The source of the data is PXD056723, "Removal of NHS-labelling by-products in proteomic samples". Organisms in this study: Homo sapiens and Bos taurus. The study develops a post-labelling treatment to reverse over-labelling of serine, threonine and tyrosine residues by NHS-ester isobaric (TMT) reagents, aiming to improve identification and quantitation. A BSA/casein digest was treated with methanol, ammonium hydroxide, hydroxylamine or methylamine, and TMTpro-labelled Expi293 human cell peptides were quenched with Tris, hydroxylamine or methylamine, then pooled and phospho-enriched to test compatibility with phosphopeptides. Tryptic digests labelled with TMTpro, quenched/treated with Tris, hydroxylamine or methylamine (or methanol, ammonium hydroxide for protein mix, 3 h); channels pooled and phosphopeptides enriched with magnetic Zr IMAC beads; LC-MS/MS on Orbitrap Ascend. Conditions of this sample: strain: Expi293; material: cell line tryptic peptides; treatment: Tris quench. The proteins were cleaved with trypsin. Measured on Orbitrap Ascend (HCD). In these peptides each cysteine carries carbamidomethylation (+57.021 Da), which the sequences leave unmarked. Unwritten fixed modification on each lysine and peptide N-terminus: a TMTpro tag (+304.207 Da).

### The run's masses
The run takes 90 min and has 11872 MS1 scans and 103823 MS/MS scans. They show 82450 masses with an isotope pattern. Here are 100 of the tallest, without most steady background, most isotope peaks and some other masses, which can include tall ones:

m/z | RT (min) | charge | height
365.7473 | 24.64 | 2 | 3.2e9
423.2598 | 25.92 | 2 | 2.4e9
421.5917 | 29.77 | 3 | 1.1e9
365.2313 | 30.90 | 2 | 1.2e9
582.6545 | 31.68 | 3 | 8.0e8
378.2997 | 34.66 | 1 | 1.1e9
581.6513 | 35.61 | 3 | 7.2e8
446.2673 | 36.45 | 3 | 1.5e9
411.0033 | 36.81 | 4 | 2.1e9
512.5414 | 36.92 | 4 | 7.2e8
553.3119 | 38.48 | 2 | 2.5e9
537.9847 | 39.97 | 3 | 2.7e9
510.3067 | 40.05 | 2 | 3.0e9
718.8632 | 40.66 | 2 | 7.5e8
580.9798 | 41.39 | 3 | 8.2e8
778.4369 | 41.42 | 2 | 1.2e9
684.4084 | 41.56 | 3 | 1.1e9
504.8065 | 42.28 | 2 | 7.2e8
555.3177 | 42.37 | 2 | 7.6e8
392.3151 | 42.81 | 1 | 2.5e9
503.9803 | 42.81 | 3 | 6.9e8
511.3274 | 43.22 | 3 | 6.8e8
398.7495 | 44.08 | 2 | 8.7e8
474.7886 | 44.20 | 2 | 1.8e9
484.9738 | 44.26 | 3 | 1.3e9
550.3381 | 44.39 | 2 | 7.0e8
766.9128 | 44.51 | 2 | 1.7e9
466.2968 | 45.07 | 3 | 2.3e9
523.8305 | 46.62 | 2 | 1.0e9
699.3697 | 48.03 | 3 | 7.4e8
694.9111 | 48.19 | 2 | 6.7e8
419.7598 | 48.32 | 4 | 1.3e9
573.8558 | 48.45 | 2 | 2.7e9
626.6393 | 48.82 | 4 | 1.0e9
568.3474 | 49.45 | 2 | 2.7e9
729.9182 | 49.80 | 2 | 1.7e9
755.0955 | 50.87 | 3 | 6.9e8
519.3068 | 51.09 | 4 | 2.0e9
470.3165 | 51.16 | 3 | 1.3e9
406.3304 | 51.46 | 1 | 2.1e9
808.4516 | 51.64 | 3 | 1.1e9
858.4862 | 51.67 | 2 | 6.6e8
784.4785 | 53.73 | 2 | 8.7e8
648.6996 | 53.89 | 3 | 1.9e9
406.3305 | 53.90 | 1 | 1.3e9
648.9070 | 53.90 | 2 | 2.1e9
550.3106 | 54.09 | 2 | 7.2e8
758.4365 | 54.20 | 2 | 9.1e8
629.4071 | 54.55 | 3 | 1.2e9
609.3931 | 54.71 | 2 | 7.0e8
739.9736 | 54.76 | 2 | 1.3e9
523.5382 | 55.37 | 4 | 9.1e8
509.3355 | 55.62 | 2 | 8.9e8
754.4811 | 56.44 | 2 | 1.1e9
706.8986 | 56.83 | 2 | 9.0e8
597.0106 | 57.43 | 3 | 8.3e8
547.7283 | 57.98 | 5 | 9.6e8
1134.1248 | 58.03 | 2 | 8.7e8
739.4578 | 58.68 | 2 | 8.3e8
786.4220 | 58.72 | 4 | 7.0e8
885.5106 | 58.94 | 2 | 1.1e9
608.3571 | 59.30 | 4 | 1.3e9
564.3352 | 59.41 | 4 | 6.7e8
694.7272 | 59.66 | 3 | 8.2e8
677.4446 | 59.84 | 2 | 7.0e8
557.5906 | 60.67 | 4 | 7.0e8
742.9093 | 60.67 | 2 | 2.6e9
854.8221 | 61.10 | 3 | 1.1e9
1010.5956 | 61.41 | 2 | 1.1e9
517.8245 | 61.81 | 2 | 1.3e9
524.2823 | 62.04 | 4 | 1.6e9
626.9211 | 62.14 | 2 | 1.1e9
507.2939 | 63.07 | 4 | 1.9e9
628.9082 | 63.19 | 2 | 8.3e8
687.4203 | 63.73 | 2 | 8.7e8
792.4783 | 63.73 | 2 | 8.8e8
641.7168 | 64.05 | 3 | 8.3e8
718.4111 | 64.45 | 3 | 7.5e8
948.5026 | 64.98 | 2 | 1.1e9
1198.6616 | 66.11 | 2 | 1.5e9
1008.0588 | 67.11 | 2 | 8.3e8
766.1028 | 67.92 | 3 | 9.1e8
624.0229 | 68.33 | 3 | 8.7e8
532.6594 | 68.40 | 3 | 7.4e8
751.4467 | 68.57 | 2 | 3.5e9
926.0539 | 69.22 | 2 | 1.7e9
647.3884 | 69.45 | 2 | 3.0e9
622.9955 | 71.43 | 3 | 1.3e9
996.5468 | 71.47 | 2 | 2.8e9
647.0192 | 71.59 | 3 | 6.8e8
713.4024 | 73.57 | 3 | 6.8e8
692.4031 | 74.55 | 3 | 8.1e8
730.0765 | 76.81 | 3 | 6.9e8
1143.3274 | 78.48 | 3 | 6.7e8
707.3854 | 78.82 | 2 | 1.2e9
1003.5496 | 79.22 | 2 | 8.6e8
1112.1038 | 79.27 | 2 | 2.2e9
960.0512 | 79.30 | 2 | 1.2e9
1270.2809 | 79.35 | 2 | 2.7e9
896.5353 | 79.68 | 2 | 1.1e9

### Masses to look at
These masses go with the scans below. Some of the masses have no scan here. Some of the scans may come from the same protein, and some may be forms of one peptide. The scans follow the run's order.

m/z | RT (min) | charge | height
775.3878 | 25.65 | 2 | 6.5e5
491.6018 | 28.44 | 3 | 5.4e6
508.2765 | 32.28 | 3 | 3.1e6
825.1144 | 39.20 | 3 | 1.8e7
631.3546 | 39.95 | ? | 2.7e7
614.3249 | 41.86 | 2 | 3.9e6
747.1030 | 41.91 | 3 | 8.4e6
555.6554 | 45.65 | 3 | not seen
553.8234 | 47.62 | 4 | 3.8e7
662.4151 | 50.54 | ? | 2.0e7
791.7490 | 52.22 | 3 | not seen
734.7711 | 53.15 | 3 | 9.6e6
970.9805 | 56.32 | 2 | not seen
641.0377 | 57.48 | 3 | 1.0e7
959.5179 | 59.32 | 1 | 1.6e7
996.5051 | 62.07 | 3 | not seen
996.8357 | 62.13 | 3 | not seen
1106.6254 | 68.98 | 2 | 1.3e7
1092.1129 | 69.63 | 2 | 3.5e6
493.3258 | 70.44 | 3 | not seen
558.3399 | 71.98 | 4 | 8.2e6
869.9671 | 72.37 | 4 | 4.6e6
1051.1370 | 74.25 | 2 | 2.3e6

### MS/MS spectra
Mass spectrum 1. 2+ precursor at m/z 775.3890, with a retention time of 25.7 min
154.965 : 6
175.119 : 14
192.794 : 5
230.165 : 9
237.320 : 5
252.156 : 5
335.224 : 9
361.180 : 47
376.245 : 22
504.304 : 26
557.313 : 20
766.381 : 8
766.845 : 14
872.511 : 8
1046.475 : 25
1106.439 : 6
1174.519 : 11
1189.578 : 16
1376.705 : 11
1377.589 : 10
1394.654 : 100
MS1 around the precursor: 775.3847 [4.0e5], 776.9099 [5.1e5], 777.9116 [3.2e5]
First choice: AQPAAETTDGER - fairly high, 90%
Protein: Unconventional myosin-IXb (MYO9B, Q13459)
Marked peaks: y1+ 175.12; y3+ 361.18; y10+ 1046.48; y11+ 1174.52; b1+ 376.25; b2+ 504.30; b9+ 1189.58; precursor-H2O++ 766.38

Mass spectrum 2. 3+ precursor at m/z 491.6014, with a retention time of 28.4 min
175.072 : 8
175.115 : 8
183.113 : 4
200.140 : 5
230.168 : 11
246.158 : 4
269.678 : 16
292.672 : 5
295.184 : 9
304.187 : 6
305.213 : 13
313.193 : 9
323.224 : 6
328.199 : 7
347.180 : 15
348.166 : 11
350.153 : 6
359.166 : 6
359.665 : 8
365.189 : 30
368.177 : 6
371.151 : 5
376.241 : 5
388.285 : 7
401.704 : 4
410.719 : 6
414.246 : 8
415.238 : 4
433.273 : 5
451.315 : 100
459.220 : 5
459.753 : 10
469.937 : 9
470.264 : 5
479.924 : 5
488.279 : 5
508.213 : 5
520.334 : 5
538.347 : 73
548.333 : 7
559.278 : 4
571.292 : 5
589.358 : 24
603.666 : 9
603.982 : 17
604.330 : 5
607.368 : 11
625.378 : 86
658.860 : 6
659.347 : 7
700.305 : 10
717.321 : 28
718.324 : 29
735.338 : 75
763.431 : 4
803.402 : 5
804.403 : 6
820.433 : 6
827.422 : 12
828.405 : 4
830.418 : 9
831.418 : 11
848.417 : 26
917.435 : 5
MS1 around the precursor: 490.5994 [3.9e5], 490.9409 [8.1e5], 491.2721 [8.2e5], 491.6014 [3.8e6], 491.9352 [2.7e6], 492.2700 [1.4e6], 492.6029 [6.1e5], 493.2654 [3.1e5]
First choice: DEADLSSK - low, 45%; else none of these - low, 55%
Protein: Transmembrane protein 209 (TMEM209, Q96SK2), if the peptide is right
Marked peaks: y1+ 451.32; y2+ 538.35; y2++ 269.68; y3+ 625.38; y3++ 313.19; b4+ 735.34; b5+ 848.42; y2-H2O+ 520.33; y3-H2O+ 607.37; y3-H2O++ 304.19; b4-H2O+ 717.32; b5-H2O+ 830.42; b6-H2O+ 917.44; a5+ 820.43; whole tag 305.21

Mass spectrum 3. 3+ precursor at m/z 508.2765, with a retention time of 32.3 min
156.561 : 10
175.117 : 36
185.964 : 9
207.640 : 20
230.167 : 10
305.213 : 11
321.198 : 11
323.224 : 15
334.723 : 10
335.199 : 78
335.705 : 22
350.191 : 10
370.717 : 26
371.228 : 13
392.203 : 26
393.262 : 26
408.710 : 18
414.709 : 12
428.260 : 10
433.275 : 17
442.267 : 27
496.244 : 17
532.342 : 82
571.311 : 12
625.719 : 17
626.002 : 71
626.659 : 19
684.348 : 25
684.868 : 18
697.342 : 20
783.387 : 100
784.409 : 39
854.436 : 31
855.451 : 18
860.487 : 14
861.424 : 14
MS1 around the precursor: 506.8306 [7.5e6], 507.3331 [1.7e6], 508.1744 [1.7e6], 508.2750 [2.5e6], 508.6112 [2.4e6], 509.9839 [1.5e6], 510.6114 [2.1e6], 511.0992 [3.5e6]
First choice: AGVHAPEEVGPR - high, 99%
Protein: Vacuolar ATPase assembly protein VMA22 (VMA22, Q96NT0)
Marked peaks: y1+ 175.12; y4+ 428.26; y7+ 783.39; y7++ 392.20; y8+ 854.44; y9++ 496.24; b2+ 433.28; b3+ 532.34; b4++ 335.20; b5++ 370.72; whole tag 305.21

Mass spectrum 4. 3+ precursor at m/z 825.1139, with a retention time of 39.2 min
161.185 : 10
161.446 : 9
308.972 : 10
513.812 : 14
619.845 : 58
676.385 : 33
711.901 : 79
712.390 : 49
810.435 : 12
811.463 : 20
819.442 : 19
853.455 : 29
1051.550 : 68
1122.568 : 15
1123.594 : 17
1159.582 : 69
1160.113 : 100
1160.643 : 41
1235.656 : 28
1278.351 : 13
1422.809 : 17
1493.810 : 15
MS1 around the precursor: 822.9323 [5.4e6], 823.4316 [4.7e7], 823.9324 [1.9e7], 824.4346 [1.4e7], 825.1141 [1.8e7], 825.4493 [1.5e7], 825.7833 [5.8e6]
First choice: SDKSPDLAPTPAPQSTPR - fairly high, 90%
Protein: Eukaryotic translation initiation factor 2A (EIF2A, Q9BY44)
Marked peaks: y8+ 853.46; y10+ 1051.55; y11+ 1122.57; y12+ 1235.66; b4++ 513.81; b6++ 619.85; b7++ 676.39; b8+ 1422.81; b8++ 711.90; precursor-NH3+++ 819.44

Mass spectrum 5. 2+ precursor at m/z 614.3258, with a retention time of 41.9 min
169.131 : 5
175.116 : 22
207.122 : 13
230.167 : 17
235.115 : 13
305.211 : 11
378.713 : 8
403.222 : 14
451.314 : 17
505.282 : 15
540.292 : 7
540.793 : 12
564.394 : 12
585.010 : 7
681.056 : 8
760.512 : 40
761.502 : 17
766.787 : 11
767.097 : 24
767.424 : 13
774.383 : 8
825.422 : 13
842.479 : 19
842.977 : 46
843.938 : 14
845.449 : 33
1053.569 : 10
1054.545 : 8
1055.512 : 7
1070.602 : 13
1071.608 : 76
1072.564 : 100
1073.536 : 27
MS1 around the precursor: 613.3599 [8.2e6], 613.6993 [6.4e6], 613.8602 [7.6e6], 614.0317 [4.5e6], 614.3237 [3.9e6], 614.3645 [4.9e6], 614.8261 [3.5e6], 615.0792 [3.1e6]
First choice: no peptide assigned

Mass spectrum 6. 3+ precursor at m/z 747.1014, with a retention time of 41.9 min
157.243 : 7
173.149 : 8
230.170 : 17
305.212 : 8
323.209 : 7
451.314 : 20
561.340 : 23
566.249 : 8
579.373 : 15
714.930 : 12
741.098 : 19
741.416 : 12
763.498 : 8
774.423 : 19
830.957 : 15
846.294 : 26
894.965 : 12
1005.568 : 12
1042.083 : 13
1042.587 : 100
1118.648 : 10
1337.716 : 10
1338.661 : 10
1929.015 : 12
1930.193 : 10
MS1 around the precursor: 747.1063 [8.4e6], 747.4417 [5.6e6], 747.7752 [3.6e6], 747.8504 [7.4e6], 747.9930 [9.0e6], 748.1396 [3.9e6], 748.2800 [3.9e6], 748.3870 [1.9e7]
First choice: EKGPTPEEAIQK - fairly high, 90%
Protein: Charged multivesicular body protein 4a (CHMP4A, Q9BY43)
Marked peaks: y1+ 451.31; y2+ 579.37; y4+ 763.50; y7+ 1118.65; b5++ 561.34; b9++ 774.42; b10++ 830.96; precursor-H2O+++ 741.10; precursor-NH3+++ 741.42; whole tag 305.21

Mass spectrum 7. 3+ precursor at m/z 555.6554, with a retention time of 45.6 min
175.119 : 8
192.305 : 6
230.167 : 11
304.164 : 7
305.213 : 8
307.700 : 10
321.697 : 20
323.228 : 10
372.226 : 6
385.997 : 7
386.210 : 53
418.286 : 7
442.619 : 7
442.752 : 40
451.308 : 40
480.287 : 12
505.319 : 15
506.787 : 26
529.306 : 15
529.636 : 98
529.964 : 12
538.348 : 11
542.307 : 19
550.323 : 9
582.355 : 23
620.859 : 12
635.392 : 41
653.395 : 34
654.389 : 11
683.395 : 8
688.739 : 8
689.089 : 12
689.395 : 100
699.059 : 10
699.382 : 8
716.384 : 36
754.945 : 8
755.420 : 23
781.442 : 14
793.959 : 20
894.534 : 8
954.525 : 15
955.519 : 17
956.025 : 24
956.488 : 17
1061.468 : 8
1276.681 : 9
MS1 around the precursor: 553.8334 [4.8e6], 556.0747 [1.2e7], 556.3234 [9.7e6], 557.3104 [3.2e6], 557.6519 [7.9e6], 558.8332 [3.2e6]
First choice: VTHELQAMK - high, 99%
Protein: 26S proteasome regulatory subunit 6A (PSMC3, P17980)
Marked peaks: y1+ 451.31; y2+ 582.36; y3+ 653.40; y4+ 781.44; y5+ 894.53; b2+ 505.32; b3++ 321.70; b4++ 386.21; b5++ 442.75; b6++ 506.79; b7++ 542.31; whole tag 305.21

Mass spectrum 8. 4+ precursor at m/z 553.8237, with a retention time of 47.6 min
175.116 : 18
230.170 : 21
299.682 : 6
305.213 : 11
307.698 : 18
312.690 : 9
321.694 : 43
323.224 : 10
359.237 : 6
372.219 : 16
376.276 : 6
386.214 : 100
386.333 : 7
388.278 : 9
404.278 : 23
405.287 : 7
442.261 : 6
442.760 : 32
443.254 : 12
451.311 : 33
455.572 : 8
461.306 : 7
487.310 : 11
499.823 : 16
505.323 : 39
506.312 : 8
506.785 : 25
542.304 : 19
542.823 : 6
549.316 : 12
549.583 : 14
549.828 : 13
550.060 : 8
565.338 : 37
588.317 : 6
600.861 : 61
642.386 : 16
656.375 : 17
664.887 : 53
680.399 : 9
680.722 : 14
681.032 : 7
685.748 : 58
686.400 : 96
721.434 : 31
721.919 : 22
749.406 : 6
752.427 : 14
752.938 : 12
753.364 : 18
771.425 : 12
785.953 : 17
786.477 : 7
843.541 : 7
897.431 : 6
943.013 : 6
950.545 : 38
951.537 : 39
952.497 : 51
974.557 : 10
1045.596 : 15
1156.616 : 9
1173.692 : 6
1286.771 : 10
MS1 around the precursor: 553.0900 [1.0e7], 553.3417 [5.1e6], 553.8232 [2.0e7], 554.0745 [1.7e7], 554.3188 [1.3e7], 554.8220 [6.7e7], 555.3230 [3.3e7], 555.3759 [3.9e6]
Relative to scan 7, this peptide measures about 547.32 Da heavier. Recurring here: that scan's b2+, b3++, b4++, b5++, b6++, b7++ and y1+.
First choice: VTHELQAMKDK - high, 99%
Protein: 26S proteasome regulatory subunit 6A (PSMC3, P17980)
Marked peaks: y1+ 451.31; y3++ 499.82; y4++ 565.34; y5++ 600.86; y6++ 664.89; y7++ 721.43; y8++ 785.95; b1+ 404.28; b2+ 505.32; b3+ 642.39; b3++ 321.69; b4+ 771.43; b4++ 386.21; b5++ 442.76; b6++ 506.79; b7++ 542.30; y6-NH3++ 656.38; b2-H2O+ 487.31; b3-H2O++ 312.69; a1+ 376.28; precursor-H2O++++ 549.32; whole tag 305.21

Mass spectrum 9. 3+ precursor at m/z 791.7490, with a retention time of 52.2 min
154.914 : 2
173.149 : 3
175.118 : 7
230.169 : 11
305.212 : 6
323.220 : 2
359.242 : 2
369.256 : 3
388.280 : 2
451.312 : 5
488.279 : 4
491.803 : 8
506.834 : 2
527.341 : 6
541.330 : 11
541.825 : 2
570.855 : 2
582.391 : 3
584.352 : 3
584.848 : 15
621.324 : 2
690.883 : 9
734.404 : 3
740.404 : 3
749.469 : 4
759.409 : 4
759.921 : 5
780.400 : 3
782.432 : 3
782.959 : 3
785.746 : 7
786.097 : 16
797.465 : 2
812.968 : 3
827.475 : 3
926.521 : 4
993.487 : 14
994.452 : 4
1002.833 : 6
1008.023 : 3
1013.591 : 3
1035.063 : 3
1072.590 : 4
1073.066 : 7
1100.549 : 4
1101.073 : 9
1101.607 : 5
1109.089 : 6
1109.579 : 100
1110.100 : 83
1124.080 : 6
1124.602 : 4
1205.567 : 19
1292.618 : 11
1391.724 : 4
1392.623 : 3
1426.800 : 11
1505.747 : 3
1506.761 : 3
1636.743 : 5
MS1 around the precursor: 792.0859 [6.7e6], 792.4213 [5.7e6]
First choice: KMNVSPDVNYEELAR - fairly high, 90%
Protein: 26S proteasome regulatory subunit 6A (PSMC3, P17980)
Marked peaks: y1+ 175.12; y3+ 359.24; y4+ 488.28; y6+ 780.40; y8+ 993.49; y10+ 1205.57; y11+ 1292.62; y13+ 1505.75; y14+ 1636.74; b1++ 369.26; b3++ 491.80; b4++ 541.33; b5++ 584.85; b7++ 690.88; b9++ 797.47; b12++ 1008.02; precursor-H2O+++ 785.75; precursor-NH3+++ 786.10; whole tag 305.21; y13+ isotope 1506.76

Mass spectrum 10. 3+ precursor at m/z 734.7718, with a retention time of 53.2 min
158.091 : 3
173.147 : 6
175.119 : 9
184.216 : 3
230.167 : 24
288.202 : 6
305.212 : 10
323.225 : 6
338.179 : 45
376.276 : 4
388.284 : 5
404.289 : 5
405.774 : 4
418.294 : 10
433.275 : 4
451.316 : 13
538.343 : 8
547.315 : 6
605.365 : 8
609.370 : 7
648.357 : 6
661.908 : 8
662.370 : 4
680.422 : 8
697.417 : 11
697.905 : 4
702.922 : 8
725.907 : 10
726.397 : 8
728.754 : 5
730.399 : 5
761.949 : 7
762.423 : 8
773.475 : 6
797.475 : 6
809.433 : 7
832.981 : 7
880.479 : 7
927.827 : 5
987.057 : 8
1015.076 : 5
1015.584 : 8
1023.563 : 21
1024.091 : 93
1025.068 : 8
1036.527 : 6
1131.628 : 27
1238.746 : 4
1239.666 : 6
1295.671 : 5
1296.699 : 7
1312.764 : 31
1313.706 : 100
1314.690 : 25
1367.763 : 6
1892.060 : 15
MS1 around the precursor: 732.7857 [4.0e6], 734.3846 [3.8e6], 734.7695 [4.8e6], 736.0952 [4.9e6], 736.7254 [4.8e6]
First choice: LTEKELAEAASK - fairly high, 90%
Protein: Periphilin-1 (PPHLN1, Q8NEY8)
Marked peaks: y1+ 451.32; y2+ 538.34; y4+ 680.42; b1+ 418.29; b5++ 605.37; b6++ 661.91; b7++ 697.42; b8++ 761.95; b9++ 797.48; b10++ 832.98; whole tag 305.21

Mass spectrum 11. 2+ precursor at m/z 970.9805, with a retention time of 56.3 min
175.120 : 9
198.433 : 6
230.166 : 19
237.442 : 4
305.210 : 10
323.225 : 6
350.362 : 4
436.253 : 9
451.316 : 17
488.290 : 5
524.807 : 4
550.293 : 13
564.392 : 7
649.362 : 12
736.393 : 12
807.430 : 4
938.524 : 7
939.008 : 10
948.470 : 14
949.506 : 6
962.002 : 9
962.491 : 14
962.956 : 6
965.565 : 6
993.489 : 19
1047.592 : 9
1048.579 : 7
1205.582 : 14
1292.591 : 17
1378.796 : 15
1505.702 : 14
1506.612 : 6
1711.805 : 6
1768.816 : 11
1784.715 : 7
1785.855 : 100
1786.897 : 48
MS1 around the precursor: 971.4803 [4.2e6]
Compared with scan 9, the neutral mass is about 432.28 Da lighter. Recurring here: that scan's y1+, y4+, y8+, y10+ and y11+.
First choice: MNVSPDVNYEELAR - high, 99%
Protein: 26S proteasome regulatory subunit 6A (PSMC3, P17980)
Marked peaks: y1+ 175.12; y4+ 488.29; y8+ 993.49; y10+ 1205.58; y11+ 1292.59; y13+ 1505.70; b1+ 436.25; b2+ 550.29; b3+ 649.36; b4+ 736.39; b6+ 948.47; whole tag 305.21

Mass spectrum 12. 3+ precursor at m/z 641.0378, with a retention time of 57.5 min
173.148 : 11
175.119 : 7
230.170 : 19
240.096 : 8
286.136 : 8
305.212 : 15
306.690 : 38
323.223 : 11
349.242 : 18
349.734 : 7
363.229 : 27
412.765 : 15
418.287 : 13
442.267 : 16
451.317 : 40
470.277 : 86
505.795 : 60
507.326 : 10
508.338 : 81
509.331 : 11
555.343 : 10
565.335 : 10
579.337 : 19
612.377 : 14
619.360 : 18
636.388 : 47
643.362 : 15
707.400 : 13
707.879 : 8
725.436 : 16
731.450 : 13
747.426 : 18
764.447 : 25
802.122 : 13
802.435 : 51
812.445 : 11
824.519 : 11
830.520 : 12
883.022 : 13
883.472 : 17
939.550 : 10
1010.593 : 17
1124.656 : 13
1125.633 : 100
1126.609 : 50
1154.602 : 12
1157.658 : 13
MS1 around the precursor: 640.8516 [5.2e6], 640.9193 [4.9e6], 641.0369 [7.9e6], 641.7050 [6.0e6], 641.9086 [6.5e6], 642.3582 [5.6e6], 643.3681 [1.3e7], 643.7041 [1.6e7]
First choice: HLGIVDAFQQGK - high, 99%
Protein: Serpin B9 (SERPINB9, P50453)
Marked peaks: y1+ 451.32; y2+ 508.34; y3+ 636.39; y4+ 764.45; b1+ 442.27; b2+ 555.34; b3+ 612.38; b3++ 306.69; b4++ 363.23; b5+ 824.52; b5++ 412.77; b6+ 939.55; b6++ 470.28; b7+ 1010.59; b7++ 505.80; b8+ 1157.66; b8++ 579.34; b9++ 643.36; b10++ 707.40; y3-NH3+ 619.36; y4-NH3+ 747.43; int. VDA 286.14; whole tag 305.21

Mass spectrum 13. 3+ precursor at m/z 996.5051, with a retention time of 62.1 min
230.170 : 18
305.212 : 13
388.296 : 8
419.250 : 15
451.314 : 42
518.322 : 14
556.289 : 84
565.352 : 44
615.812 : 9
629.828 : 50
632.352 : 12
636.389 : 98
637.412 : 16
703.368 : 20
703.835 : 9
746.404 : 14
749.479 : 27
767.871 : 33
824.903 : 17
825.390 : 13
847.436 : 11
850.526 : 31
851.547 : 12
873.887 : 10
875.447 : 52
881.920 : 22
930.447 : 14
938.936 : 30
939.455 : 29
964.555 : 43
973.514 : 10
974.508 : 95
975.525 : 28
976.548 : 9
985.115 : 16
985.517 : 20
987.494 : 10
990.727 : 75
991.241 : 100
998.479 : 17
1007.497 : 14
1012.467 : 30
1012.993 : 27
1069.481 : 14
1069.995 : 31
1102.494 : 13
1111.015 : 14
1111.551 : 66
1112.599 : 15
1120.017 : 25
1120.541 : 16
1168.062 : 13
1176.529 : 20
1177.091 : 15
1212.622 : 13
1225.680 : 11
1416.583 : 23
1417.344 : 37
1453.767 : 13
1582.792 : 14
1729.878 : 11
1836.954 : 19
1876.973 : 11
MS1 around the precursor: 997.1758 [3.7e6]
First choice: NVNNEVHFFENNNFNTIANK - high, 99%
Protein: Eukaryotic translation initiation factor 2A (EIF2A, Q9BY44)
Marked peaks: y1+ 451.31; y2+ 565.35; y3+ 636.39; y4+ 749.48; y5+ 850.53; y6+ 964.56; y8+ 1225.68; y10+ 1453.77; y11+ 1582.79; y12+ 1729.88; y13+ 1876.97; y14++ 1007.50; b1+ 419.25; b2+ 518.32; b3+ 632.35; b4+ 746.40; b5+ 875.45; b6+ 974.51; b7+ 1111.55; b7++ 556.29; b8++ 629.83; b9++ 703.37; b10++ 767.87; b11++ 824.90; b12++ 881.92; b13++ 938.94; b14++ 1012.47; b15++ 1069.48; b16++ 1120.02; y14-H2O++ 998.48; b13-NH3++ 930.45; b16-H2O++ 1111.02; b17-NH3++ 1168.06; whole tag 305.21

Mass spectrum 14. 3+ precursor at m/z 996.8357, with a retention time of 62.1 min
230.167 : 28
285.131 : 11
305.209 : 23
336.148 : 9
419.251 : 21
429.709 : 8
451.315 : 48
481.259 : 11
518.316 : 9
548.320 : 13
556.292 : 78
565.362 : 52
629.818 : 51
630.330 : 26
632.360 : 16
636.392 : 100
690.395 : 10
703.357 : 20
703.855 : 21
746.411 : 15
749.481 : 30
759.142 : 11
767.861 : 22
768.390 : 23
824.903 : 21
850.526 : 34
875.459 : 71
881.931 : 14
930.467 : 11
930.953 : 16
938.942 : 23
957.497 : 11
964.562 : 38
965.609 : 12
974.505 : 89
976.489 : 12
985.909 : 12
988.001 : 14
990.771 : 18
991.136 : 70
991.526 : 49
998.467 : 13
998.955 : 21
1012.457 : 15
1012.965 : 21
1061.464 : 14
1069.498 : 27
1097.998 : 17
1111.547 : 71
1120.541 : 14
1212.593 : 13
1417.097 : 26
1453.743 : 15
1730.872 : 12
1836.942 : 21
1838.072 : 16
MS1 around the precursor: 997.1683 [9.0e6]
First choice: NVNNEVHFFENNNFNTIANK via the M+1 peak - fairly high, 90%
Protein: Eukaryotic translation initiation factor 2A (EIF2A, Q9BY44)
Marked peaks: y1+ 451.32; y2+ 565.36; y3+ 636.39; y4+ 749.48; y5+ 850.53; y6+ 964.56; y10+ 1453.74; b1+ 419.25; b2+ 518.32; b3+ 632.36; b4+ 746.41; b5+ 875.46; b6+ 974.51; b7++ 556.29; b8++ 629.82; b9++ 703.36; b11++ 824.90; b12++ 881.93; b13++ 938.94; b14++ 1012.46; b15++ 1069.50; y13-NH3++ 930.47; b6-NH3+ 957.50; int. HF 285.13; whole tag 305.21; b9++ isotope 703.86; b14++ isotope 1012.97

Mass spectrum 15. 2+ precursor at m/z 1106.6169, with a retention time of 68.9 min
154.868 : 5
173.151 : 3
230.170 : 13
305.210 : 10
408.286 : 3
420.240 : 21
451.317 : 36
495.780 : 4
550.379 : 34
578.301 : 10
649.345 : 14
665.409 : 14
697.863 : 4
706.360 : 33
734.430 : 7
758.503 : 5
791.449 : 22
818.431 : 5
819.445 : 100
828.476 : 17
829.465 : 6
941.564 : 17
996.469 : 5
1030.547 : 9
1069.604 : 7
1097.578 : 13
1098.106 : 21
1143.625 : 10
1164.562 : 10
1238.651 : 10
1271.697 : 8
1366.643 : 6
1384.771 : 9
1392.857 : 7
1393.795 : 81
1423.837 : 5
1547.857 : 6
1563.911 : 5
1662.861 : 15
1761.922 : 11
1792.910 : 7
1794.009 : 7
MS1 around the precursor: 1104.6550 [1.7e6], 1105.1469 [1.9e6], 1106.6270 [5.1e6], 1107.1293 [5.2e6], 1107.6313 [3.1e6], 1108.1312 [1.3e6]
First choice: DGTAGIPNLQLYDVK - high, 99%
Protein: Eukaryotic translation initiation factor 2A (EIF2A, Q9BY44)
Marked peaks: y1+ 451.32; y2+ 550.38; y3+ 665.41; y4+ 828.48; y5+ 941.56; y6+ 1069.60; y9+ 1393.80; y11+ 1563.91; b1+ 420.24; b3+ 578.30; b4+ 649.35; b5+ 706.36; b6+ 819.45; b8+ 1030.55; b9+ 1143.63; b10+ 1271.70; b11+ 1384.77; b12+ 1547.86; b13+ 1662.86; b14+ 1761.92; precursor-NH3++ 1098.11

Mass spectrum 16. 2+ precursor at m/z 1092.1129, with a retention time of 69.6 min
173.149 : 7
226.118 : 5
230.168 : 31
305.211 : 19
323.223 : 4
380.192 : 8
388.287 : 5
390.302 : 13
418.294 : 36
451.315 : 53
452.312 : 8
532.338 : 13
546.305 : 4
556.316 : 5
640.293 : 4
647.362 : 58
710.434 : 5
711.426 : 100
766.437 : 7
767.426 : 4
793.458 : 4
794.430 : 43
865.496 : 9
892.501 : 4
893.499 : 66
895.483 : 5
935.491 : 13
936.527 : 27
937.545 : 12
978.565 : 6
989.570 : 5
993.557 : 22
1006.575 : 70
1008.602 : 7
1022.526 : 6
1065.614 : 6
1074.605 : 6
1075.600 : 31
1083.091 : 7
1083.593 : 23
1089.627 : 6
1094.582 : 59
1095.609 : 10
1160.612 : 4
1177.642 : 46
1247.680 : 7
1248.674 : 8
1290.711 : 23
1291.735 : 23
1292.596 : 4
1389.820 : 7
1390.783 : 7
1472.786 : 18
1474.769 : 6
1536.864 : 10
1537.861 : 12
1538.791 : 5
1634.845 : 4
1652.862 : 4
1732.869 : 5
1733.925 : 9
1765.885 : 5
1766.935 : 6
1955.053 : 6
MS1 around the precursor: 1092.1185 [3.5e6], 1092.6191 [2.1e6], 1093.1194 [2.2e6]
First choice: INDFVLSPGPQPYK - high, 99%
Protein: Eukaryotic translation initiation factor 2A (EIF2A, Q9BY44)
Marked peaks: y1+ 451.32; y3+ 711.43; y5+ 936.53; y6+ 993.56; y8+ 1177.64; y9+ 1290.71; y11+ 1536.86; b1+ 418.29; b2+ 532.34; b3+ 647.36; b4+ 794.43; b5+ 893.50; b6+ 1006.58; b9+ 1247.68; b11+ 1472.79; y8-NH3+ 1160.61; y12-NH3+ 1634.85; b7-H2O+ 1075.60; a1+ 390.30; a4+ 766.44; a5+ 865.50; precursor-H2O++ 1083.09; precursor-NH3++ 1083.59; int. PQ 226.12; int. PGPQ 380.19; whole tag 305.21; b9+ isotope 1248.67; y11+ isotope 1537.86

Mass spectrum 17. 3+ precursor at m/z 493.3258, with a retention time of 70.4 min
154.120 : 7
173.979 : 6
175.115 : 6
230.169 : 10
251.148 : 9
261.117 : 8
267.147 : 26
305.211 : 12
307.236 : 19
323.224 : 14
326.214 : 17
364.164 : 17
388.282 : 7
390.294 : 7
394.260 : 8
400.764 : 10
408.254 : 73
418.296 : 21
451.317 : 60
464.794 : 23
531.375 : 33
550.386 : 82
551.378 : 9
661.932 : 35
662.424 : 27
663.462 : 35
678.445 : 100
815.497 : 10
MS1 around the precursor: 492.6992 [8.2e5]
First choice: LIFHLVK - medium, 65%; else LLFHLVK - very low, 30%
The I/L forms fit the peaks equally well.
Protein: Unconventional myosin-IXb (MYO9B, Q13459) (or a close relative)
Marked peaks (best match): y1+ 451.32; y2+ 550.39; y3+ 663.46; y4++ 400.76; b1+ 418.30; b2+ 531.38; b3+ 678.45; b4+ 815.50; b4++ 408.25; b5++ 464.79; a1+ 390.29; int. HL 251.15; whole tag 305.21

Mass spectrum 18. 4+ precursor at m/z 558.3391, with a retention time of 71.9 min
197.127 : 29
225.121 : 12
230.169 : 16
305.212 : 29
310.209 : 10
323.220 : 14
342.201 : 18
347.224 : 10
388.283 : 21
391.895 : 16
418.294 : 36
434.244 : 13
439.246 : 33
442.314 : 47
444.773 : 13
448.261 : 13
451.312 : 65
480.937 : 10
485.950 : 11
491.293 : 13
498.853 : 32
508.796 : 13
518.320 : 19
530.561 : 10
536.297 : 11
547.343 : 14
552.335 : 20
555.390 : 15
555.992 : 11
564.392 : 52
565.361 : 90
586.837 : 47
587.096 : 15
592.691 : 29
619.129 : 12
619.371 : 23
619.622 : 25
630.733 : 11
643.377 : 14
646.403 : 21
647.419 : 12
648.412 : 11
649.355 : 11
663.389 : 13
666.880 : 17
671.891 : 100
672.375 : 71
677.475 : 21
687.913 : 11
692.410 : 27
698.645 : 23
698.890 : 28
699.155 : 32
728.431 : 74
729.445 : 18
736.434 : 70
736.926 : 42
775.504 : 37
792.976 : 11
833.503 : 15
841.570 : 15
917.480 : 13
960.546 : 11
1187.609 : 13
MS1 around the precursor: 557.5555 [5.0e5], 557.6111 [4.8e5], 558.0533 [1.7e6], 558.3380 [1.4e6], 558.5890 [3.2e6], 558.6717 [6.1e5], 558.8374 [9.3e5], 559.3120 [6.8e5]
First choice: IFPLLGLHEEGLRK - high, 98%
Protein: Conserved oligomeric Golgi complex subunit 4 (COG4, Q9H9E3)
Marked peaks: y1+ 451.31; y7++ 586.84; y8++ 643.38; y9++ 671.89; y9+++ 448.26; y10++ 728.43; y10+++ 485.95; y12++ 833.50; y12+++ 555.99; b1+ 418.29; b2+ 565.36; b4+ 775.50; y5-H2O++ 444.77; y9-NH3++ 663.39; b2-H2O+ 547.34; whole tag 305.21

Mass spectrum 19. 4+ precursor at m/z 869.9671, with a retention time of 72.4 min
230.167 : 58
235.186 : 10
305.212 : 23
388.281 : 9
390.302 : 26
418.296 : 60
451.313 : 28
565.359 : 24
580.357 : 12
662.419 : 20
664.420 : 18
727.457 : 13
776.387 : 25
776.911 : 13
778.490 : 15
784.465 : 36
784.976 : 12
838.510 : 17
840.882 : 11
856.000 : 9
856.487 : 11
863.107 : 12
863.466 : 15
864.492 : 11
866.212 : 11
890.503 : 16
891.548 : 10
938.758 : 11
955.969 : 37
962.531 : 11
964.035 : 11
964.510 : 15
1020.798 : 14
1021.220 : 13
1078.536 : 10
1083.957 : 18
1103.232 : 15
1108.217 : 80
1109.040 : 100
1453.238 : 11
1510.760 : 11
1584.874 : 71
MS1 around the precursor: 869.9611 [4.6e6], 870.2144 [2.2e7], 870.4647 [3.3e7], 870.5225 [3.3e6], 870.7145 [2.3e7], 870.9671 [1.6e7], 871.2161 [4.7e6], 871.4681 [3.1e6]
First choice: LFVGGITEDMKEHHLRDYFEK - fairly high, 90%
Protein: RRM domain-containing protein (LOC112443416, A0ABI0P441, Bos taurus)
Marked peaks: y1+ 451.31; y2+ 580.36; y4+ 890.50; b1+ 418.30; b2+ 565.36; b3+ 664.42; b5+ 778.49; b6+ 891.55; a1+ 390.30; whole tag 305.21

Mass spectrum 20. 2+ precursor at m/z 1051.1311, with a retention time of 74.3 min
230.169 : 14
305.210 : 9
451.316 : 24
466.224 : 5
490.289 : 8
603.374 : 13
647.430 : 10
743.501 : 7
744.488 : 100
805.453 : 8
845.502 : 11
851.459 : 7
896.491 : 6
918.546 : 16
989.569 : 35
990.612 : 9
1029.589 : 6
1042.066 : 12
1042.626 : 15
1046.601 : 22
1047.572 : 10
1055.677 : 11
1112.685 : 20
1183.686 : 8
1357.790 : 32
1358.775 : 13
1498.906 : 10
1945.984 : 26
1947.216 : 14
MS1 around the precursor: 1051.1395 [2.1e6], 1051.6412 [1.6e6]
First choice: NALTTLAGPLTPPVK - high, 99%
Protein: Negative elongation factor A (NELFA, Q9H3P2)
Marked peaks: y1+ 451.32; y3+ 647.43; y4+ 744.49; y7+ 1055.68; y8+ 1112.69; y12+ 1498.91; b2+ 490.29; b3+ 603.37; b5+ 805.45; b6+ 918.55; b8+ 1046.60; b11+ 1357.79; b8-NH3+ 1029.59; precursor-NH3++ 1042.63; whole tag 305.21

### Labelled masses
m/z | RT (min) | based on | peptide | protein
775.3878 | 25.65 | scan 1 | AQPAAETTDGER | MYO9B
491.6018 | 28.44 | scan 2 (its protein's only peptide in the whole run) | DEADLSSK (only a guess) | TMEM209, if the peptide is right (rests on one peptide)
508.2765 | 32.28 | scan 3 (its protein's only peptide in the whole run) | AGVHAPEEVGPR | VMA22 (rests on one peptide)
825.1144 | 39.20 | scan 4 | SDKSPDLAPTPAPQSTPR | EIF2A
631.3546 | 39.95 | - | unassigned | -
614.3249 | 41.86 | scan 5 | unassigned | -
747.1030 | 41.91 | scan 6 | EKGPTPEEAIQK | CHMP4A
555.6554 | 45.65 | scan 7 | VTHELQAMK | PSMC3
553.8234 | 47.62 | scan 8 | VTHELQAMKDK | PSMC3
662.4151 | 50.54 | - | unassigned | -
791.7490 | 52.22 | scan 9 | KMNVSPDVNYEELAR | PSMC3
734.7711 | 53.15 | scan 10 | LTEKELAEAASK | PPHLN1
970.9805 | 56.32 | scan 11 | MNVSPDVNYEELAR | PSMC3
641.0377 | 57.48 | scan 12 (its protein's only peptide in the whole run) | HLGIVDAFQQGK | SERPINB9 (rests on one peptide)
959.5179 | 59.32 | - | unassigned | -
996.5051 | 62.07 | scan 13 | NVNNEVHFFENNNFNTIANK | EIF2A
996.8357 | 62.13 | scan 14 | NVNNEVHFFENNNFNTIANK via the M+1 peak | EIF2A
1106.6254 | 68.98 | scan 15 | DGTAGIPNLQLYDVK | EIF2A
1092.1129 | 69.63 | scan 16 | INDFVLSPGPQPYK | EIF2A
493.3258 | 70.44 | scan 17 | LIFHLVK (I or L uncertain) | MYO9B (or a close relative)
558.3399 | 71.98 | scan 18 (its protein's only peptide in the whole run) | IFPLLGLHEEGLRK | COG4 (rests on one peptide)
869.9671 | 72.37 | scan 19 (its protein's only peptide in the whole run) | LFVGGITEDMKEHHLRDYFEK | RRM domain-containing protein (A0ABI0P441) (rests on one peptide)
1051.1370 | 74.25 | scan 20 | NALTTLAGPLTPPVK | NELFA

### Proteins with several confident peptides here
- Scans 1 and 17: 2 peptides of Unconventional myosin-IXb (MYO9B, Q13459). These scans cover residues 1370-1381 and 1825-1831 of its 2157 residues. 1 of the peptides could also come from a close relative.
- Scans 4, 13, 14, 15 and 16: 4 peptides of Eukaryotic translation initiation factor 2A (EIF2A, Q9BY44). These scans cover residues 101-115, 145-164, 170-183 and 503-520 of its 585 residues.
- Scans 7, 8, 9 and 11: 4 peptides of 26S proteasome regulatory subunit 6A (PSMC3, P17980). These scans cover residues 62-72 and 372-386 of its 439 residues.